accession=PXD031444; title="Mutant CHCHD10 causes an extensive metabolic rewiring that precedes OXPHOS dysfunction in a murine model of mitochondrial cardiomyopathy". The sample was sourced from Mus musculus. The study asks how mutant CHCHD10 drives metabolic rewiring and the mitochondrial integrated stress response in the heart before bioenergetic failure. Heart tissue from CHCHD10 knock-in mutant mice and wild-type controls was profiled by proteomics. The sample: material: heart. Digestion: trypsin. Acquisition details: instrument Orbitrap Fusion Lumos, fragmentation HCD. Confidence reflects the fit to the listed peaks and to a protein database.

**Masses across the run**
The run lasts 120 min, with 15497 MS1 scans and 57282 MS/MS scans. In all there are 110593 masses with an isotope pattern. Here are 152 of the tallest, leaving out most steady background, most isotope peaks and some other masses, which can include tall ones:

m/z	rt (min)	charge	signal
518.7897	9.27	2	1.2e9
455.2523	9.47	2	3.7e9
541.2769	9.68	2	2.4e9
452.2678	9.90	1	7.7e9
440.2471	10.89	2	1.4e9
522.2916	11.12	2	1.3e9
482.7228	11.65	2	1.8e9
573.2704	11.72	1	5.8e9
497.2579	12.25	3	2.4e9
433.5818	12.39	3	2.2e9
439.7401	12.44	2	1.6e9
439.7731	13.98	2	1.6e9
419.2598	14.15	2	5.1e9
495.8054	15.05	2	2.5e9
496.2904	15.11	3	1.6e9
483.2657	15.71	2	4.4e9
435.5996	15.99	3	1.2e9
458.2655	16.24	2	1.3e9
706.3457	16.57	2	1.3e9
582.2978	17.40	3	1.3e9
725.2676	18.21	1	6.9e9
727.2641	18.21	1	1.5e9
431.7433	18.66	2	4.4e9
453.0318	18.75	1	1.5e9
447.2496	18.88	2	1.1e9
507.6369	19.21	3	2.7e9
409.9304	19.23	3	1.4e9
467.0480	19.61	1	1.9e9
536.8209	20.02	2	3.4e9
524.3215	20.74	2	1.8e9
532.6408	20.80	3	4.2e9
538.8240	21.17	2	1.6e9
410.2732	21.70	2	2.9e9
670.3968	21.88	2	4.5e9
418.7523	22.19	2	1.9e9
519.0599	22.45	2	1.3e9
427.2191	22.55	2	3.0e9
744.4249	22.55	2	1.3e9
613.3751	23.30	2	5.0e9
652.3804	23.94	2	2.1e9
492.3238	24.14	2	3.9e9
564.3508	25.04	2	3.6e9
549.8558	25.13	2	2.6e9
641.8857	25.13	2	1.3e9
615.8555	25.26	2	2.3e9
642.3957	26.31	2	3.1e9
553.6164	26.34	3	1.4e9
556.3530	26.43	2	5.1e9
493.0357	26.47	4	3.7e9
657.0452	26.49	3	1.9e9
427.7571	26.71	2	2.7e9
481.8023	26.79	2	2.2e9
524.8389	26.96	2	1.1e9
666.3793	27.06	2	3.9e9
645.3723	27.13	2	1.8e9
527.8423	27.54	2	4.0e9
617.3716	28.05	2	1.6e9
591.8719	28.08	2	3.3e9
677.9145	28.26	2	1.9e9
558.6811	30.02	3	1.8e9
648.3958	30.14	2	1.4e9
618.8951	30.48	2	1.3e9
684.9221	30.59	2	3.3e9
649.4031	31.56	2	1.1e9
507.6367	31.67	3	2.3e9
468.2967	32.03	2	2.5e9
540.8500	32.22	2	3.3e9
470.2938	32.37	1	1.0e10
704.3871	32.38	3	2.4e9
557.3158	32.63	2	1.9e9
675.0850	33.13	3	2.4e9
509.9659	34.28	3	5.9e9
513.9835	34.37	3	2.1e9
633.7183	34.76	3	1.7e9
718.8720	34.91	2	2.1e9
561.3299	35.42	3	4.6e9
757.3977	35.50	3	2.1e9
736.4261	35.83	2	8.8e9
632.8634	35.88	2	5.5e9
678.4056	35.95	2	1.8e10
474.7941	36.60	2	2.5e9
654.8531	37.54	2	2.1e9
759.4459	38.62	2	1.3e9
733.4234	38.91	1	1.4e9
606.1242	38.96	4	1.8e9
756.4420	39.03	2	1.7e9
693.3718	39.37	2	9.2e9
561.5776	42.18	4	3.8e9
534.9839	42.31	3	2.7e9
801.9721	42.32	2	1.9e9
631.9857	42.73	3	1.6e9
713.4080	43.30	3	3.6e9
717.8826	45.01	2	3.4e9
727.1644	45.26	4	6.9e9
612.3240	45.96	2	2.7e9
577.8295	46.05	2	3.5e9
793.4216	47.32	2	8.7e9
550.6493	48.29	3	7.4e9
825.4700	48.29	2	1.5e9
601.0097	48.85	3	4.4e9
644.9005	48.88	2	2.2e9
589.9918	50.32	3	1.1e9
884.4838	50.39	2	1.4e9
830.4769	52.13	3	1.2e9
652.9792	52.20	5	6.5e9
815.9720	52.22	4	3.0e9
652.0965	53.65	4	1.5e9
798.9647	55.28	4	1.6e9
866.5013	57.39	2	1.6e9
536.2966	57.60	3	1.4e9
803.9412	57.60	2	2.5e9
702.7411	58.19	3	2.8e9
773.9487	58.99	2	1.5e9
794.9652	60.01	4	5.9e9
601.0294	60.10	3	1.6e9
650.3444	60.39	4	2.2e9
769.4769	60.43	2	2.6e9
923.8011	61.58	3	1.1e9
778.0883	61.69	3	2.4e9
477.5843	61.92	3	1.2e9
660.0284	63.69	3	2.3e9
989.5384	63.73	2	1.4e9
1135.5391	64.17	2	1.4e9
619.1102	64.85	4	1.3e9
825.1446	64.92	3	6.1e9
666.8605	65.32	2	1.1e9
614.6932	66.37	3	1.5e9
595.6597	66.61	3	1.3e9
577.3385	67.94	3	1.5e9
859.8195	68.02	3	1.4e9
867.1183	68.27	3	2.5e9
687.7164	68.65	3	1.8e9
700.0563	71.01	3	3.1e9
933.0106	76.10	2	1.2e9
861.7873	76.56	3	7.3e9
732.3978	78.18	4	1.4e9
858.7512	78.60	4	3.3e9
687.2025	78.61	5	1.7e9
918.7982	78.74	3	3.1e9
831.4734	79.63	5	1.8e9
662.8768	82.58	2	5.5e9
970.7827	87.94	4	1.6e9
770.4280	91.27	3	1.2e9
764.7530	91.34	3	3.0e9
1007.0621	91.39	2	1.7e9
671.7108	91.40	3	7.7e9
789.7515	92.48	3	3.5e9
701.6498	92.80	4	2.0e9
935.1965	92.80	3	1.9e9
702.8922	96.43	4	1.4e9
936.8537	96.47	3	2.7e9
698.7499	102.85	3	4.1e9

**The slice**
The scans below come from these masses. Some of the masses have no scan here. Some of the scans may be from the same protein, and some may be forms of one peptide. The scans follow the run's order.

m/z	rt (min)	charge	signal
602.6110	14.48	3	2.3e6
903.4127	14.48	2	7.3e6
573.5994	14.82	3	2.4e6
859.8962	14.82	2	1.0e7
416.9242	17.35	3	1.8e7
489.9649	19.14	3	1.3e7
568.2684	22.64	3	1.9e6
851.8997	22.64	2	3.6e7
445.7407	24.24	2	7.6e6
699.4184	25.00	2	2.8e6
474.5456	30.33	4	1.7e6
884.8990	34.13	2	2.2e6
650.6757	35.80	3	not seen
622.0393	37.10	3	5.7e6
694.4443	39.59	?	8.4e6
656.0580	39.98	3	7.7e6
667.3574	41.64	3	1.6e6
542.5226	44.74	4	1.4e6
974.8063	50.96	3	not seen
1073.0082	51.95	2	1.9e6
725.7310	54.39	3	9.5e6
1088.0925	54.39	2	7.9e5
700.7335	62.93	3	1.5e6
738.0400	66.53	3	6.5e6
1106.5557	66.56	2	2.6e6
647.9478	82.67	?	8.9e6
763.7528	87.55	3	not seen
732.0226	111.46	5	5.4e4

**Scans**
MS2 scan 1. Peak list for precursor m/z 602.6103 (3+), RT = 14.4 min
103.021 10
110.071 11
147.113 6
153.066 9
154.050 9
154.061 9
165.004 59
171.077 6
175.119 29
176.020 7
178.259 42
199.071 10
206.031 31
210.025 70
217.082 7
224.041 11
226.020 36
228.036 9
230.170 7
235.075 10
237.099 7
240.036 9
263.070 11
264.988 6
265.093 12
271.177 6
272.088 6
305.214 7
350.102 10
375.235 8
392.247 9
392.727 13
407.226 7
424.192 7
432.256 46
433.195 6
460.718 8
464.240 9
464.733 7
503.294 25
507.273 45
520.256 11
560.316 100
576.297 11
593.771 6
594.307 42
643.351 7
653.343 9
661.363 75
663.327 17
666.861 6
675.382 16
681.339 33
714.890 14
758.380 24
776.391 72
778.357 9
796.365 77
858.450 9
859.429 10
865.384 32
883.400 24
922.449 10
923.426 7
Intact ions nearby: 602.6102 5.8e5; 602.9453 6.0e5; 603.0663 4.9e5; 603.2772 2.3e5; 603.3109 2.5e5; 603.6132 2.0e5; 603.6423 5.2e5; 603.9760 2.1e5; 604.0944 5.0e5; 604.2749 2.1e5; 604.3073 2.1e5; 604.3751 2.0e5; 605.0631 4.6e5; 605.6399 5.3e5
Peaks accounted for: 175.119 (y1) | 375.235 (y3) | 432.256 (y4) | 503.294 (y5) | 560.316 (y6) | 661.363 (y7) | 776.391 (y8) | 923.426 (y9) | 392.247 (b1) | 507.273 (b2) | 594.307 (b3) | 681.339 (b4) | 796.365 (b5) | 883.400 (b6) | 271.177 (y2-NH3) | 643.351 (y7-H2O) | 758.380 (y8-H2O) | 859.429 (y9-CH4SO) | 576.297 (b3-H2O) | 663.327 (b4-H2O) | 778.357 (b5-H2O) | 865.384 (b6-H2O) | 653.343 (a4) | 199.071 (internal DT-H2O) | 217.082 (internal DT) | 235.075 (internal SM[+15.9949]) | 263.070 (internal M[+15.9949]D) | 350.102 (internal DSM[+15.9949]) | 305.214 (cleaved tag)
Top hit: [+304.2071]-SDSSDSM[+15.9949]DTGAGSIR 99%

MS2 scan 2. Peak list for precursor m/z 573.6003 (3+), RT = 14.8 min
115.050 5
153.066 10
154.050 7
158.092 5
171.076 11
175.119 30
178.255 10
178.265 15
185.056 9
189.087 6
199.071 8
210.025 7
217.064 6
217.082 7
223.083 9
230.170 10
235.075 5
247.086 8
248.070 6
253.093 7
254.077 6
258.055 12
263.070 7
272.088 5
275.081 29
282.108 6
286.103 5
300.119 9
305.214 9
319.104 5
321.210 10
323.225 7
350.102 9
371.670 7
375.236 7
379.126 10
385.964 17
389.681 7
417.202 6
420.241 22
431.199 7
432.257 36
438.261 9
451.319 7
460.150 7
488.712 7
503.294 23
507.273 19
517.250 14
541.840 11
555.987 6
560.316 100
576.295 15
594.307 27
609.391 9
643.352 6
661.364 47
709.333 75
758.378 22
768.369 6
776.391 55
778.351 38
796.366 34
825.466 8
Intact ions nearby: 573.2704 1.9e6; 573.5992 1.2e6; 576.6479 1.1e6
Against scan 1, the neutral mass is about 87.03 Da lighter. The peaks in common include that scan's y1, y3, y4, y5, y6, y7 and y8. Moved by the same mass: that scan's b2 to 420.241 (b1 here), b3 to 507.273 (b2 here), b4 to 594.307 (b3 here), b5 to 709.333 (b4 here), b6 to 796.366 (b5 here).
Peaks accounted for: 175.119 (y1) | 375.236 (y3) | 432.257 (y4) | 503.294 (y5) | 560.316 (y6) | 661.364 (y7) | 776.391 (y8) | 420.241 (b1) | 507.273 (b2) | 594.307 (b3) | 709.333 (b4) | 796.366 (b5) | 158.092 (y1-NH3) | 643.352 (y7-H2O) | 758.378 (y8-H2O) | 576.295 (b3-H2O) | 778.351 (b5-H2O) | 768.369 (a5) | 189.087 (internal DT-CO) | 199.071 (internal DT-H2O) | 217.064 (internal SM[+15.9949]-H2O) | 217.082 (internal DT) | 235.075 (internal SM[+15.9949]) | 263.070 (internal M[+15.9949]D) | 350.102 (internal DSM[+15.9949]) | 305.214 (cleaved tag)
Top hit: [+304.2071]-DSSDSM[+15.9949]DTGAGSIR 99%

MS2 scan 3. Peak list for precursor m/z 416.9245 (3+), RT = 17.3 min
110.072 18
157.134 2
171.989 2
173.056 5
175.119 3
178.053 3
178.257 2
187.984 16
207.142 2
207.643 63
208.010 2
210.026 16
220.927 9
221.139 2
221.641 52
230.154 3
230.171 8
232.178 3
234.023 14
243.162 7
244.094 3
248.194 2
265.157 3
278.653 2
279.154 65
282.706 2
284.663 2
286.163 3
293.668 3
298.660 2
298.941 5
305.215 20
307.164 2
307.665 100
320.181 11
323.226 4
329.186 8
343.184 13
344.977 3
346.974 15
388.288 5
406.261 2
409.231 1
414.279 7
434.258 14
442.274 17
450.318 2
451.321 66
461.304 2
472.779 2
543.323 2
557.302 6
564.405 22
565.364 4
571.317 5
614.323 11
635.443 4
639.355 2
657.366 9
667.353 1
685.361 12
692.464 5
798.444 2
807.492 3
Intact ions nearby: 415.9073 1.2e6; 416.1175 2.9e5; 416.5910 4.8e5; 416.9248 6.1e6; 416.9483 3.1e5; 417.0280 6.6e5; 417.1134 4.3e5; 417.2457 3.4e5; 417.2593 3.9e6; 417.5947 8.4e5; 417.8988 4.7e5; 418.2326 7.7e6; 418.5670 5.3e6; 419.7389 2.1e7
Peaks accounted for: 451.321 (y1) | 564.405 (y2) | 282.706 (y2^2) | 692.464 (y3) | 807.492 (y4) | 442.274 (b4) | 557.302 (b5) | 685.361 (b6) | 798.444 (b7) | 667.353 (b6-H2O) | 305.215 (cleaved tag)
Top hit: QILSDQLK[+304.2071] 80%

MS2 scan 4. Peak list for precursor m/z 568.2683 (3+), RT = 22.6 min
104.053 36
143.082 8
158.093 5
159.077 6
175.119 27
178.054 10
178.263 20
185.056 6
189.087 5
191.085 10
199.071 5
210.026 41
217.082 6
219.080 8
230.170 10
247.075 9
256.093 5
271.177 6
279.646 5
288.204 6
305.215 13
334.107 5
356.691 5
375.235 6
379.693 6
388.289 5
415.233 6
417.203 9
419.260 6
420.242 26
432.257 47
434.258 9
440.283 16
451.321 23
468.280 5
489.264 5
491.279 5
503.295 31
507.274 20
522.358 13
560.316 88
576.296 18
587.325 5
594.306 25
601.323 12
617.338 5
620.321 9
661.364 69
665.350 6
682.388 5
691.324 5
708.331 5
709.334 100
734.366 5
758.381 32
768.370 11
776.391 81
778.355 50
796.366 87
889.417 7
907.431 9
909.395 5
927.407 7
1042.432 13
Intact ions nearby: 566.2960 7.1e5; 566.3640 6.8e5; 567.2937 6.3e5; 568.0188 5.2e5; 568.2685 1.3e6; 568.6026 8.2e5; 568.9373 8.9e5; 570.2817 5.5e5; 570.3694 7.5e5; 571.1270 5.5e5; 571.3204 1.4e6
Relative to scan 2, the neutral mass is about 16.00 Da lighter. Shared peaks include scan 2's b5, y1, y3, y4, y5, y6, y7 and y8.
Peaks accounted for: 175.119 (y1) | 288.204 (y2) | 375.235 (y3) | 432.257 (y4) | 503.295 (y5) | 560.316 (y6) | 661.364 (y7) | 776.391 (y8) | 907.431 (y9) | 420.242 (b1) | 507.274 (b2) | 594.306 (b3) | 709.334 (b4) | 796.366 (b5) | 927.407 (b6) | 1042.432 (b7) | 158.093 (y1-NH3) | 271.177 (y2-NH3) | 415.233 (y4-NH3) | 758.381 (y8-H2O) | 379.693 (y8-H2O^2) | 889.417 (y9-H2O) | 489.264 (b2-H2O) | 576.296 (b3-H2O) | 691.324 (b4-H2O) | 778.355 (b5-H2O) | 909.395 (b6-H2O) | 768.370 (a5) | 159.077 (internal TG) | 189.087 (internal DT-CO) | 191.085 (internal SM-CO) | 199.071 (internal DT-H2O) | 217.082 (internal DT) | 219.080 (internal SM) | 247.075 (internal MD) | 334.107 (internal DSM) | 104.053 (imm. M) | 305.215 (cleaved tag)
Top hit: [+304.2071]-DSSDSMDTGAGSIR 99%

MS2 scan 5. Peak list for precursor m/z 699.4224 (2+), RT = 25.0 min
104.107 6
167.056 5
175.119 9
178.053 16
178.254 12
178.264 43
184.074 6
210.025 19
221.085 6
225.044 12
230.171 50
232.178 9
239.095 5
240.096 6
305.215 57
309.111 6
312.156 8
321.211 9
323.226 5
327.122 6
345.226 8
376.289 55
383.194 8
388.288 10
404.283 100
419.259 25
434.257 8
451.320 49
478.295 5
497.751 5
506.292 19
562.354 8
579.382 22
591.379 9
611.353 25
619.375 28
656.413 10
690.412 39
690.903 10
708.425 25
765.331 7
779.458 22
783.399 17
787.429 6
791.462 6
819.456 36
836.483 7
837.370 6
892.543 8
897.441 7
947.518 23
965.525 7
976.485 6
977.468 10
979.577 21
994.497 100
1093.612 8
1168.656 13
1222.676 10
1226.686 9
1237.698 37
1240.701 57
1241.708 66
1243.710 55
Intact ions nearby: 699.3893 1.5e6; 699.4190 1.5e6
Peaks accounted for: 451.320 (y1) | 579.382 (y2) | 708.425 (y3) | 779.458 (y4) | 892.543 (y5) | 979.577 (y6) | 419.259 (b1) | 506.292 (b2) | 619.375 (b3) | 690.412 (b4) | 819.456 (b5) | 947.518 (b6) | 562.354 (y2-NH3) | 478.295 (a2) | 591.379 (a3) | 791.462 (a5) | 690.903 (p-NH3^2) | 305.215 (cleaved tag)
Top hit: [+304.2071]-NSLAEQK[+304.2071] 90%
Probably mixed in: [+304.2071]-VPNGDC[+57.0215]K[+304.2071], 2+, precursor 699.39. Ions: 611.353 (y2) | 783.399 (y4) | 787.429 (b5) | 897.441 (y5) | 994.497 (y6)

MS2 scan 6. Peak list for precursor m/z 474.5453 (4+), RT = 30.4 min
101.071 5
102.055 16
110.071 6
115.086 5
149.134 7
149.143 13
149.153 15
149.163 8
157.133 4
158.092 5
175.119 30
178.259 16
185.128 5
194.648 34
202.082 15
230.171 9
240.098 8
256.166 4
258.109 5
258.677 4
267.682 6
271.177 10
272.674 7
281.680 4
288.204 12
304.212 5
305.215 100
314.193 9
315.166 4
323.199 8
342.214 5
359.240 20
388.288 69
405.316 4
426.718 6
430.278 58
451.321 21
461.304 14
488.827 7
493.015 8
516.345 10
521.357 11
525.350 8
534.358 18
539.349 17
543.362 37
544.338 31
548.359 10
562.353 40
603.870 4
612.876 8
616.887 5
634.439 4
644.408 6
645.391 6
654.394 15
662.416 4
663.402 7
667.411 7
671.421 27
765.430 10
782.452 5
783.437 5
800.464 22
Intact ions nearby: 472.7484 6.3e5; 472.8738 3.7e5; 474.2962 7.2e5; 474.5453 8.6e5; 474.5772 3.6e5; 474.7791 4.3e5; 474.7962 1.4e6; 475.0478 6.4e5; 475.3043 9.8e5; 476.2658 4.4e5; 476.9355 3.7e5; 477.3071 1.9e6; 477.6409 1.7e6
Peaks accounted for: 175.119 (y1) | 288.204 (y2) | 359.240 (y3) | 430.278 (y4) | 543.362 (y5) | 671.421 (y6) | 800.464 (y7) | 616.887 (y8^2) | 667.411 (y9^2) | 562.353 (b2) | 281.680 (b2^2) | 663.402 (b3) | 548.359 (b4^2) | 612.876 (b5^2) | 158.092 (y1-NH3) | 271.177 (y2-NH3) | 342.214 (y3-NH3) | 654.394 (y6-NH3) | 782.452 (y7-H2O) | 783.437 (y7-NH3) | 544.338 (b2-H2O) | 272.674 (b2-H2O^2) | 645.391 (b3-H2O) | 323.199 (b3-H2O^2) | 539.349 (b4-H2O^2) | 603.870 (b5-H2O^2) | 102.055 (a1) | 534.358 (a2) | 157.133 (internal LA-CO) | 185.128 (internal LA) | 240.098 (internal EQ-H2O) | 256.166 (internal LAA) | 258.109 (internal EQ) | 101.071 (imm. Q) | 305.215 (cleaved tag)
Top hit: EK[+304.2071]TK[+304.2071]EQLAALR 99%

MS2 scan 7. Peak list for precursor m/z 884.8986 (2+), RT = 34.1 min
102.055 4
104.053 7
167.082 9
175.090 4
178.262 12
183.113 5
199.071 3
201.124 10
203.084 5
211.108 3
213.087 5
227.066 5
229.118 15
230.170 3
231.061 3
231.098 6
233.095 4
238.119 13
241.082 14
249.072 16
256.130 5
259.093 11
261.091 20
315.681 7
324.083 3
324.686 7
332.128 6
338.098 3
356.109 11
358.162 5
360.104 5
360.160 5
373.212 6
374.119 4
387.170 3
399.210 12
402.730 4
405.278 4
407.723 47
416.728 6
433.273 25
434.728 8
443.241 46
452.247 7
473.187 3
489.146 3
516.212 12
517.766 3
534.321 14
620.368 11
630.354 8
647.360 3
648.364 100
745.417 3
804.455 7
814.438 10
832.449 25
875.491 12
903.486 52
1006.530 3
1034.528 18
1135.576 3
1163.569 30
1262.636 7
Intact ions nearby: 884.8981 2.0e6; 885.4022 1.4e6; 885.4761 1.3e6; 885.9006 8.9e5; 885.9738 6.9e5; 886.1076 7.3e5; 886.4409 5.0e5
Peaks accounted for: 249.072 (y2) | 433.273 (b1) | 534.321 (b2) | 648.364 (b3) | 745.417 (b4) | 832.449 (b5) | 903.486 (b6) | 1034.528 (b7) | 1163.569 (b8) | 1262.636 (b9) | 231.061 (y2-H2O) | 360.104 (y3-H2O) | 489.146 (y4-H2O) | 630.354 (b3-H2O) | 814.438 (b5-H2O) | 405.278 (a1) | 620.368 (a3) | 804.455 (a5) | 875.491 (a6) | 1006.530 (a7) | 1135.576 (a8) | 175.090 (internal AM-CO) | 201.124 (internal EV-CO) | 203.084 (internal AM) | 211.108 (internal EV-H2O) | 229.118 (internal EV) | 231.098 (internal EE-CO) | 233.095 (internal ME-CO) | 238.119 (internal PSA-H2O) | 241.082 (internal EE-H2O) | 256.130 (internal PSA) | 259.093 (internal EE) | 261.091 (internal ME) | 332.128 (internal AME) | 356.109 (internal EED-H2O) | 358.162 (internal EVE) | 360.160 (internal MEV) | 374.119 (internal EED) | 387.170 (internal PSAM) | 473.187 (internal VEED) | 516.212 (internal PSAME) | 102.055 (imm. E) | 104.053 (imm. M)
Top hit: [+304.2071]-QTNPSAMEVEEDD 99%

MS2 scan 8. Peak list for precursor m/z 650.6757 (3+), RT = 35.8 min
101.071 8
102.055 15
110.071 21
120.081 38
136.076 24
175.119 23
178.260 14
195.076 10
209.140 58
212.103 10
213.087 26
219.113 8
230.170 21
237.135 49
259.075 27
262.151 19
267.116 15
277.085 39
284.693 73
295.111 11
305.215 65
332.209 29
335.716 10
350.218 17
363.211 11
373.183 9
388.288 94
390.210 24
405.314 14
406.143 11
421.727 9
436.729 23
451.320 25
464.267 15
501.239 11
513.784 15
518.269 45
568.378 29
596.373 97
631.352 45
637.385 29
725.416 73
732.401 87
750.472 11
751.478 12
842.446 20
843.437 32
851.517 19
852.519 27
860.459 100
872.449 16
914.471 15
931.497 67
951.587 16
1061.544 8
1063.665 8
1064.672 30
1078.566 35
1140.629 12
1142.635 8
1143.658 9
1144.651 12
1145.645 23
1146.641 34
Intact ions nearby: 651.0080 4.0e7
Peaks accounted for: 175.119 (y1) | 262.151 (y2) | 390.210 (y3) | 518.269 (y4) | 631.352 (y5) | 732.401 (y6) | 860.459 (y7) | 931.497 (y8) | 1078.566 (y9) | 596.373 (b2) | 725.416 (b3) | 363.211 (b3^2) | 872.449 (b4) | 436.729 (b4^2) | 373.183 (y3-NH3) | 501.239 (y4-NH3) | 842.446 (y7-H2O) | 843.437 (y7-NH3) | 421.727 (y7-H2O^2) | 914.471 (y8-NH3) | 1061.544 (y9-NH3) | 405.314 (a1) | 568.378 (a2) | 219.113 (internal FA) | 259.075 (internal EM[+15.9949]-H2O) | 267.116 (internal M[+15.9949]F-CO) | 277.085 (internal EM[+15.9949]) | 295.111 (internal M[+15.9949]F) | 101.071 (imm. Q) | 102.055 (imm. E) | 120.081 (imm. F) | 136.076 (imm. Y) | 305.215 (cleaved tag)
Top hit: K[+304.2071]YEM[+15.9949]FAQTLQQSR 90%; alternatively [+304.2071]-KYEM[+15.9949]FAQTLQQSR 5%
Too few site-determining ions to place the modification firmly.

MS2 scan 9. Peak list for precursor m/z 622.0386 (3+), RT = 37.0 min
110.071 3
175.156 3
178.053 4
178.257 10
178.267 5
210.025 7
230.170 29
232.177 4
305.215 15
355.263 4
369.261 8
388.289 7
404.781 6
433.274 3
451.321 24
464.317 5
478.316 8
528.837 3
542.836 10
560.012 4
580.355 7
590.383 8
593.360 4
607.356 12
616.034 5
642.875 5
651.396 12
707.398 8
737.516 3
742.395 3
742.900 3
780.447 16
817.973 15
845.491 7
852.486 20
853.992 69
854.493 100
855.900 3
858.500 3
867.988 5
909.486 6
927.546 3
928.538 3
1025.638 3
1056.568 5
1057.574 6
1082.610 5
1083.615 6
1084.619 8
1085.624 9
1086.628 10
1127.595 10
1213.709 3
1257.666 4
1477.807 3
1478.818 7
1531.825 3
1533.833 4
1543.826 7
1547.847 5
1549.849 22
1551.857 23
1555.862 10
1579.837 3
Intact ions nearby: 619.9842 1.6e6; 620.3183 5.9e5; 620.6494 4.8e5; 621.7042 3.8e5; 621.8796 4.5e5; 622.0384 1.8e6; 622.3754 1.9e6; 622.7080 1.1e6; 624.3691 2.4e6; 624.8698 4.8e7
Peaks accounted for: 451.321 (y1) | 651.396 (y3) | 780.447 (y4) | 909.486 (y5) | 1127.595 (y7) | 737.516 (b1) | 369.261 (b1^2) | 404.781 (b2^2) | 478.316 (b3^2) | 542.836 (b4^2) | 1213.709 (b5) | 607.356 (b5^2) | 642.875 (b6^2) | 707.398 (b7^2) | 616.034 (p-H2O^3) | 305.215 (cleaved tag)
Top hit: [+304.2071]-K[+304.2071]AFEEAEK[+304.2071] 99%

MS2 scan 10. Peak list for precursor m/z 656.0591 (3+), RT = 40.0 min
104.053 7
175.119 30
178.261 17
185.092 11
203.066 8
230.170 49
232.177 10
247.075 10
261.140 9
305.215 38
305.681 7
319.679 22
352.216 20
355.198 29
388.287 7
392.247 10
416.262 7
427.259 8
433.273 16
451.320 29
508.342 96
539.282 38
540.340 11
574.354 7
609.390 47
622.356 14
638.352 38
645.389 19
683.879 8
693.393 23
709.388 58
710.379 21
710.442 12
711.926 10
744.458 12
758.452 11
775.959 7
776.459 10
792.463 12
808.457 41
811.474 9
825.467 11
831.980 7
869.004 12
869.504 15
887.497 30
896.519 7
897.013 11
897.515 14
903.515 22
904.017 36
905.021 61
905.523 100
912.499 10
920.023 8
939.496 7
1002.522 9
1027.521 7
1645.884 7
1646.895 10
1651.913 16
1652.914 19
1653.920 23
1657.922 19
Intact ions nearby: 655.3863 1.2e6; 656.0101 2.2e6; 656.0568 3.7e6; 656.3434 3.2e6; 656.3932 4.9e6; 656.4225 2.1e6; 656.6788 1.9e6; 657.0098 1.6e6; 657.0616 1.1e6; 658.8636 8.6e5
Peaks accounted for: 175.119 (y1) | 416.262 (y4) | 758.452 (y7) | 887.497 (y8) | 1002.522 (y9) | 433.273 (b1) | 540.340 (b4^2) | 711.926 (b7^2) | 775.959 (b8^2) | 811.474 (b9^2) | 896.519 (b11^2) | 305.215 (cleaved tag) | 776.459 (b8^2 iso1) | 897.013 (b11^2 iso1) | 897.515 (b11^2 iso2)
Top hit: [+304.2071]-QVK[+304.2071]DETLQAAVR 90%
Probably mixed in: [+304.2071]-SM[+15.9949]VAVMDSDTTGK[+304.2071], 3+, precursor 656.01. Ions: 451.320 (y1) | 508.342 (y2) | 539.282 (b2) | 609.390 (y3) | 638.352 (b3) | 709.388 (b4) | 710.442 (y4) | 808.457 (b5) | 825.467 (y5) | 912.499 (y6) | 939.496 (b6) | 1027.521 (y7)

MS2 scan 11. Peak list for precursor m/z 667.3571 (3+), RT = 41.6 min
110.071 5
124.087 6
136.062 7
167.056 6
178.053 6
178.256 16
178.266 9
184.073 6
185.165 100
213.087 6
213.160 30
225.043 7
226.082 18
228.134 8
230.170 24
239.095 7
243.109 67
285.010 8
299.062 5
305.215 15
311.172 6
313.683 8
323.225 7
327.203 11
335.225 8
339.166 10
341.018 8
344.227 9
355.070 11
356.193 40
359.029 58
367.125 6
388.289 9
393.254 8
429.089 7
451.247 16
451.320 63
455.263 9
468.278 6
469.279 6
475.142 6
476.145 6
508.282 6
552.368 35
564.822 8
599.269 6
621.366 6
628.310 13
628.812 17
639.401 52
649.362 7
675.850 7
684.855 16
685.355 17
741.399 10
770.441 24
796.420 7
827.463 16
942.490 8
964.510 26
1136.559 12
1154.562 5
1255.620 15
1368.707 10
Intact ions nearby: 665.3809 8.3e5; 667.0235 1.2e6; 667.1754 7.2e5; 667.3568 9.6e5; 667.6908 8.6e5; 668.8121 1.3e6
Peaks accounted for: 451.320 (y1) | 552.368 (y2) | 639.401 (y3) | 770.441 (y4) | 827.463 (y5) | 942.490 (y6) | 213.160 (b2) | 327.203 (b3) | 455.263 (b4) | 1154.562 (y8-CH4SO) | 1255.620 (y9-CH4SO) | 1368.707 (y10-CH4SO) | 185.165 (a2) | 356.193 (internal INQ) | 469.279 (internal INQI) | 305.215 (cleaved tag)
Top hit: VINQILTEM[+15.9949]DGMSTK[+304.2071] 90%

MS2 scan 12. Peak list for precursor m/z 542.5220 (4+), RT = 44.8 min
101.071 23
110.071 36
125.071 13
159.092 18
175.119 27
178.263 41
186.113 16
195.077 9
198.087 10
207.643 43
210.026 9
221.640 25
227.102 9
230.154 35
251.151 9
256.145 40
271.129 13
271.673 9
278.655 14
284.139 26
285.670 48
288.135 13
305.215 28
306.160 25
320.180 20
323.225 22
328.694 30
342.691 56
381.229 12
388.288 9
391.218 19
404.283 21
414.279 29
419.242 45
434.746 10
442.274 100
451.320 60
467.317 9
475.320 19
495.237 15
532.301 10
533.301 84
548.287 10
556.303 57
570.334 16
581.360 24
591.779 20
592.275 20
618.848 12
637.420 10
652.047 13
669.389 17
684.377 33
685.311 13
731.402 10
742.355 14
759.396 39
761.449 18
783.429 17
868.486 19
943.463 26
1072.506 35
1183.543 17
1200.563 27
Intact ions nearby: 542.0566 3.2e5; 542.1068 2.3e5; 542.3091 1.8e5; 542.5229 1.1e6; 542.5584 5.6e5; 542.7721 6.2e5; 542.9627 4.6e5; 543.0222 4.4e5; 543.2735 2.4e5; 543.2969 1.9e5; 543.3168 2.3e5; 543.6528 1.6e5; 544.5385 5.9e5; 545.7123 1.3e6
Peaks accounted for: 175.119 (y1) | 306.160 (y2) | 419.242 (y3) | 556.303 (y4) | 278.655 (y4^2) | 669.389 (y5) | 783.429 (y6) | 943.463 (y7) | 1072.506 (y8) | 1200.563 (y9) | 742.355 (y11^2) | 495.237 (y11^3) | 442.274 (b1) | 221.640 (b1^2) | 570.334 (b2) | 285.670 (b2^2) | 684.377 (b3) | 342.691 (b3^2) | 391.218 (b4^2) | 548.287 (b6^2) | 1183.543 (y9-NH3) | 591.779 (y9-H2O^2) | 592.275 (y9-NH3^2) | 685.311 (y10-NH3^2) | 414.279 (a1) | 251.151 (internal LH) | 256.145 (internal PW-CO) | 284.139 (internal PW) | 101.071 (imm. Q) | 110.071 (imm. H) | 159.092 (imm. W) | 305.215 (cleaved tag)
Top hit: [+304.2071]-HQNPWQEC[+57.0215]NLHLMR 99%

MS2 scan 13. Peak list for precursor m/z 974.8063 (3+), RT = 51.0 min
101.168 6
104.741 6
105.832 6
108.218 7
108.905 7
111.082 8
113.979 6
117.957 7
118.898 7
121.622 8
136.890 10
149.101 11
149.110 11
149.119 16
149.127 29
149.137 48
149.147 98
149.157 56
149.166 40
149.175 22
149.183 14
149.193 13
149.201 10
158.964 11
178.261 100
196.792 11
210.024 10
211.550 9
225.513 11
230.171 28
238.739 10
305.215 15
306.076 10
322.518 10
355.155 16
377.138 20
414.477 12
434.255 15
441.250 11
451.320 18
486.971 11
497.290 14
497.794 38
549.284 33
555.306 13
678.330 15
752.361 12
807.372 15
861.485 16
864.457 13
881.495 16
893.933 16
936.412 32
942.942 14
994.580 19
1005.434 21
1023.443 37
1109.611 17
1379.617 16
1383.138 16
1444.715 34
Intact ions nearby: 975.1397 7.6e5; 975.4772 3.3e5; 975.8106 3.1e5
Peaks accounted for: 451.320 (y1) | 881.495 (y5) | 441.250 (y5^2) | 994.580 (y6) | 497.794 (y6^2) | 1109.611 (y7) | 555.306 (y7^2) | 1444.715 (y10) | 893.933 (y13^2) | 434.255 (b1) | 549.284 (b2) | 678.330 (b3) | 807.372 (b4) | 936.412 (b5) | 1023.443 (b6) | 1379.617 (b9) | 864.457 (y5-NH3) | 1005.434 (b6-H2O) | 305.215 (cleaved tag)
Top hit: [+304.2071]-EDEEESLNEVGYDDIGGC[+57.0215]RK[+304.2071] 99%

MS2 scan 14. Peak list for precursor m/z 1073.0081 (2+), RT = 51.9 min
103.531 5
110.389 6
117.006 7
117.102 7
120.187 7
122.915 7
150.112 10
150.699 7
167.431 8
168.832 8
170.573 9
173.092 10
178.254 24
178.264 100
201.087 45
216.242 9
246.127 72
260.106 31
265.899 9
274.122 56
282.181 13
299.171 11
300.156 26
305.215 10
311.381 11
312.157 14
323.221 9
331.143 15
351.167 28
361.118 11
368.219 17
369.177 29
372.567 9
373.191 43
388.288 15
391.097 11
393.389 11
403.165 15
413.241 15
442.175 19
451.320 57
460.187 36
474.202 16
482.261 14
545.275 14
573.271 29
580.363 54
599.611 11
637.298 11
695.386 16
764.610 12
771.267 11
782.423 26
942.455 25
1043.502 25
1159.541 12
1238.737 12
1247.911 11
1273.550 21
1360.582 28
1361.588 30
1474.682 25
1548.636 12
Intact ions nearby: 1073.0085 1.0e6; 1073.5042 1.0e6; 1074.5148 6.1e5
Peaks accounted for: 451.320 (y1) | 580.363 (y2) | 695.386 (y3) | 782.423 (y4) | 942.455 (y5) | 1043.502 (y6) | 1273.550 (y8) | 1360.582 (y9) | 201.087 (b2) | 300.156 (b3) | 460.187 (b4) | 573.271 (b5) | 442.175 (b4-H2O) | 173.092 (a2) | 545.275 (a5) | 331.143 (internal AVC[+57.0215]) | 373.191 (internal VC[+57.0215]I) | 305.215 (cleaved tag) | 1361.588 (y9 iso1)
Top hit: EAVC[+57.0215]IVLSDDTC[+57.0215]SDEK[+304.2071] 99%

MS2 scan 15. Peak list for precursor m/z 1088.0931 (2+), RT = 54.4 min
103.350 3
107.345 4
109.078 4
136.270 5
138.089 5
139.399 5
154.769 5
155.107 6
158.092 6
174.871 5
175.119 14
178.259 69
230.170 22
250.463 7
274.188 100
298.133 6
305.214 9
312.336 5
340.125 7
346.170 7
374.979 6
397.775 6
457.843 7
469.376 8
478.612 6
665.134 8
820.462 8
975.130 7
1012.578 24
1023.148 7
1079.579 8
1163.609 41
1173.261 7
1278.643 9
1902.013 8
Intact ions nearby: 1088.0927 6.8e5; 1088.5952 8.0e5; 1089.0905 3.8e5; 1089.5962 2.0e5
Peaks accounted for: 175.119 (y1) | 274.188 (y2) | 1163.609 (y10) | 1278.643 (y11) | 1012.578 (b3) | 820.462 (b9^2) | 1902.013 (b11) | 158.092 (y1-NH3) | 1079.579 (p-NH3^2) | 305.214 (cleaved tag)
Top hit: [+304.2071]-C[+57.0215]K[+304.2071]DVLTGQEFDVR 90%

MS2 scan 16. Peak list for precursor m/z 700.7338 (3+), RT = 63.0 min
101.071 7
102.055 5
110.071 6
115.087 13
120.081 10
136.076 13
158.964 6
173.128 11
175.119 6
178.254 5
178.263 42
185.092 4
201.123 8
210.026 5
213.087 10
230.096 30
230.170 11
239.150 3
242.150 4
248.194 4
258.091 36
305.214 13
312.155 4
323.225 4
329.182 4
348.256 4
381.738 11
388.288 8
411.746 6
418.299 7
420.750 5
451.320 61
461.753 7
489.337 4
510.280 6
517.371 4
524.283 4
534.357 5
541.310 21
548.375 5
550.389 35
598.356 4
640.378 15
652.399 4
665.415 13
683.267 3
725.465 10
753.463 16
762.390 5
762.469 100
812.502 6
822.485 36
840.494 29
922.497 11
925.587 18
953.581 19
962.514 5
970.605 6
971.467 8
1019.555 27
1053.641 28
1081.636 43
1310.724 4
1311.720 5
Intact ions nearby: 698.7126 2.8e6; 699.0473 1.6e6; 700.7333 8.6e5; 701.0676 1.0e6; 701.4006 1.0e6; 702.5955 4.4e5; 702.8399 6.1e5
Peaks accounted for: 451.320 (y1) | 550.389 (y2) | 665.415 (y3) | 762.469 (y4) | 381.738 (y4^2) | 922.497 (y5) | 461.753 (y5^2) | 1019.555 (y6) | 510.280 (y6^2) | 541.310 (b5) | 640.378 (b6) | 753.463 (b7) | 840.494 (b8) | 420.750 (b8^2) | 953.581 (b9) | 1081.636 (b10) | 239.150 (b2-NH3) | 120.081 (b2-NH3^2) | 524.283 (b5-NH3) | 822.485 (b8-H2O) | 411.746 (b8-H2O^2) | 725.465 (a7) | 812.502 (a8) | 925.587 (a9) | 1053.641 (a10) | 173.128 (internal IS-CO) | 185.092 (internal PD-CO) | 201.123 (internal IS) | 213.087 (internal PD) | 230.096 (internal PC[+57.0215]-CO) | 242.150 (internal IQ) | 258.091 (internal PC[+57.0215]) | 312.155 (internal PDV) | 329.182 (internal SIQ) | 101.071 (imm. Q) | 305.214 (cleaved tag)
Top hit: VRLGDVISIQPC[+57.0215]PDVK[+304.2071] 99%

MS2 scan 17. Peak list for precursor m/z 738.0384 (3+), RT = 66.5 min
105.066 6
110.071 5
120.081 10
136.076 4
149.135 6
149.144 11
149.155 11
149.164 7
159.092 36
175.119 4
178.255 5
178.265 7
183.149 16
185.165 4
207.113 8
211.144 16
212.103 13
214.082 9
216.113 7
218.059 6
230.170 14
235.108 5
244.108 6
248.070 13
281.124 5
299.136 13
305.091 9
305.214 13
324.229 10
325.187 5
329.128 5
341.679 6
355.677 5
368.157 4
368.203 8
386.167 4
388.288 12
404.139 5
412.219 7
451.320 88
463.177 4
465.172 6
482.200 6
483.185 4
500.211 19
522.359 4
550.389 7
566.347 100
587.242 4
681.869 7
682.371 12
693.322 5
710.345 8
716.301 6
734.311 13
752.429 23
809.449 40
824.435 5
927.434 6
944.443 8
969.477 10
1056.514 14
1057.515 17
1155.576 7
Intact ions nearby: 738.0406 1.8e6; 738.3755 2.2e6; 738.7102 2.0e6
Peaks accounted for: 451.320 (y1) | 566.347 (y2) | 752.429 (y3) | 809.449 (y4) | 969.477 (y5) | 1056.514 (y6) | 1155.576 (y7) | 235.108 (b2) | 734.311 (b7) | 944.443 (b9) | 368.203 (y3-NH3^2) | 682.371 (y9-H2O^2) | 716.301 (b7-H2O) | 207.113 (a2) | 183.149 (internal PI-CO) | 211.144 (internal PI) | 212.103 (internal PN) | 216.113 (internal GW-CO) | 218.059 (internal C[+57.0215]G) | 244.108 (internal GW) | 248.070 (internal SC[+57.0215]) | 281.124 (internal SPN-H2O) | 299.136 (internal SPN) | 305.091 (internal SC[+57.0215]G) | 324.229 (internal PII) | 325.187 (internal NPI) | 386.167 (internal SPNS) | 404.139 (internal C[+57.0215]GW) | 412.219 (internal SNPI) | 500.211 (internal PNSSN) | 120.081 (imm. F) | 159.092 (imm. W) | 305.214 (cleaved tag) | 1057.515 (y6 iso1)
Top hit: FSPNSSNPIIVSC[+57.0215]GWDK[+304.2071] 99%

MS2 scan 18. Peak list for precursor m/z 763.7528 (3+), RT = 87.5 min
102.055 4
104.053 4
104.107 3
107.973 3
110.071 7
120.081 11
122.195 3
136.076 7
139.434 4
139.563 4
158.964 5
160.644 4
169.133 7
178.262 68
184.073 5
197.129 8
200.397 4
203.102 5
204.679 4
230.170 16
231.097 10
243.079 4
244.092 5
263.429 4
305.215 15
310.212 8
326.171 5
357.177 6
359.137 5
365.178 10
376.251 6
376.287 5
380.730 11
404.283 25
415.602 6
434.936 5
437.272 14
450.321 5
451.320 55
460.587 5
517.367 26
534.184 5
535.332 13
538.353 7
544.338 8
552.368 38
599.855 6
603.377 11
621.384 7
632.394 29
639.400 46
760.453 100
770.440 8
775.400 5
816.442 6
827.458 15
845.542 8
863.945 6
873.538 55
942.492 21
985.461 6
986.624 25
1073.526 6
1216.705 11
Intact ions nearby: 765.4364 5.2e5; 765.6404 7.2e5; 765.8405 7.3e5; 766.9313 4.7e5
Relative to scan 11, the neutral mass is about 289.19 Da heavier. The peaks in common include that scan's y1, y2, y3, y4, y5 and y6.
Peaks accounted for: 451.320 (y1) | 552.368 (y2) | 639.400 (y3) | 770.440 (y4) | 827.458 (y5) | 942.492 (y6) | 1073.526 (y7) | 404.283 (b1) | 517.367 (b2) | 632.394 (b3) | 760.453 (b4) | 873.538 (b5) | 986.624 (b6) | 1216.705 (b8) | 621.384 (y3-H2O) | 376.287 (a1) | 845.542 (a5) | 203.102 (internal TE-CO) | 231.097 (internal TE) | 244.092 (internal N[+0.9840]Q) | 357.177 (internal IN[+0.9840]Q) | 102.055 (imm. E) | 104.053 (imm. M) | 305.215 (cleaved tag)
Top hit: [+304.2071]-VIN[+0.9840]QILTEMDGMSTK[+304.2071] 99%

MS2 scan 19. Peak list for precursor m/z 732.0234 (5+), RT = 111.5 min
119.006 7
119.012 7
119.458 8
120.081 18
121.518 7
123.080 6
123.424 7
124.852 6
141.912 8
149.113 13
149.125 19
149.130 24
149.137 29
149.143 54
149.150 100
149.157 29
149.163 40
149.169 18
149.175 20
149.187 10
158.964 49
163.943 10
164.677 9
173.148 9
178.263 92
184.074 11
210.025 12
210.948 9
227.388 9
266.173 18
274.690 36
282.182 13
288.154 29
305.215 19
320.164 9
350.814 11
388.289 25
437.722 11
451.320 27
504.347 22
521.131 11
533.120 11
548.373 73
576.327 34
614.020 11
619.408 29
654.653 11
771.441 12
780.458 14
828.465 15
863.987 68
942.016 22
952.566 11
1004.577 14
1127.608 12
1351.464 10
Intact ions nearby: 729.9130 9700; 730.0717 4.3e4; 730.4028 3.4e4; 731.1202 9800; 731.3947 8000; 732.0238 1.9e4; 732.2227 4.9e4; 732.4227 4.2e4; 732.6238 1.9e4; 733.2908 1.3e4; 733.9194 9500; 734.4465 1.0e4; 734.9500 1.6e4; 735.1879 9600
Peaks accounted for: 451.320 (y1) | 548.373 (y2) | 274.690 (y2^2) | 619.408 (y3) | 504.347 (b2) | 780.458 (b4) | 771.441 (b8^2) | 828.465 (b9^2) | 863.987 (b10^2) | 576.327 (b10^3) | 1004.577 (b13^2) | 282.182 (internal PAI) | 120.081 (imm. F) | 305.215 (cleaved tag)
Top hit: K[+304.2071]AFEEAEK[+304.2071]NAPAIIFIDELDAIAPK[+304.2071] 50%; alternatively [+304.2071]-KAFEEAEK[+304.2071]NAPAIIFIDELDAIAPK[+304.2071] 40%
Too few site-determining ions to place the modification firmly.

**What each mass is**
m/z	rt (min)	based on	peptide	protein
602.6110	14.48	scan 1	[+304.2071]-SDSSDSM[+15.9949]DTGAGSIR	Atp5if1
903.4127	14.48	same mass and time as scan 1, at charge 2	[+304.2071]-SDSSDSM[+15.9949]DTGAGSIR	Atp5if1
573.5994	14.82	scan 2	[+304.2071]-DSSDSM[+15.9949]DTGAGSIR	Atp5if1
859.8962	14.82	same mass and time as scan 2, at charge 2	[+304.2071]-DSSDSM[+15.9949]DTGAGSIR	Atp5if1
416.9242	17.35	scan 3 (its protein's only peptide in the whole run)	QILSDQLK[+304.2071] (uncertain)	Itsn1, if the peptide is right (rests on one peptide)
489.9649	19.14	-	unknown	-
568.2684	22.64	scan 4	[+304.2071]-DSSDSMDTGAGSIR	Atp5if1
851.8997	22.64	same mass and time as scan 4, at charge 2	[+304.2071]-DSSDSMDTGAGSIR	Atp5if1
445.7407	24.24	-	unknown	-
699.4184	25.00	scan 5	[+304.2071]-NSLAEQK[+304.2071]	Pnpla8
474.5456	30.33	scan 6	EK[+304.2071]TK[+304.2071]EQLAALR	Atp5if1
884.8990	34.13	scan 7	[+304.2071]-QTNPSAMEVEEDD	Vcp
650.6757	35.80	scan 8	K[+304.2071]YEM[+15.9949]FAQTLQQSR (site uncertain)	Vcp
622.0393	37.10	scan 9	[+304.2071]-K[+304.2071]AFEEAEK[+304.2071]	Vcp
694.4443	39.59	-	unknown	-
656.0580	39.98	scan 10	[+304.2071]-QVK[+304.2071]DETLQAAVR	Pnpla8
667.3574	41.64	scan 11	VINQILTEM[+15.9949]DGMSTK[+304.2071]	Vcp
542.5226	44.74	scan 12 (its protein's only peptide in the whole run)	[+304.2071]-HQNPWQEC[+57.0215]NLHLMR	Lipt1 (rests on one peptide)
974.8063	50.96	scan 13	[+304.2071]-EDEEESLNEVGYDDIGGC[+57.0215]RK[+304.2071]	Vcp
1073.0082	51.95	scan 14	EAVC[+57.0215]IVLSDDTC[+57.0215]SDEK[+304.2071]	Vcp
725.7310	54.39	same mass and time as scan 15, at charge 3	[+304.2071]-C[+57.0215]K[+304.2071]DVLTGQEFDVR	Gpd2
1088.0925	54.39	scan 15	[+304.2071]-C[+57.0215]K[+304.2071]DVLTGQEFDVR	Gpd2
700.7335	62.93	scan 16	VRLGDVISIQPC[+57.0215]PDVK[+304.2071]	Vcp
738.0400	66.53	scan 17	FSPNSSNPIIVSC[+57.0215]GWDK[+304.2071]	Rack1
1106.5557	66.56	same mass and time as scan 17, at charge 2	FSPNSSNPIIVSC[+57.0215]GWDK[+304.2071]	Rack1
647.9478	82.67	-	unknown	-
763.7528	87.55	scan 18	[+304.2071]-VIN[+0.9840]QILTEMDGMSTK[+304.2071]	Vcp
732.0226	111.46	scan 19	K[+304.2071]AFEEAEK[+304.2071]NAPAIIFIDELDAIAPK[+304.2071] (site uncertain)	Vcp

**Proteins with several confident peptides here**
- Scans 1, 2, 4 and 6: 3 peptides of ATPase inhibitor, mitochondrial (Atp5if1, O35143). These scans cover residues 27-41 and 61-71 of its 106 residues.
- Scans 5 and 10: 2 peptides of Calcium-independent phospholipase A2-gamma (Pnpla8, Q8K1N1). These scans cover residues 166-172 and 408-419 of its 776 residues.
- Scans 7, 8, 9, 11, 13, 14, 16, 18 and 19: 8 peptides of Transitional endoplasmic reticulum ATPase (Vcp, Q01853). These scans cover residues 66-81, 94-109, 192-211, 288-312, 600-614, 714-726 and 754-766 of its 806 residues.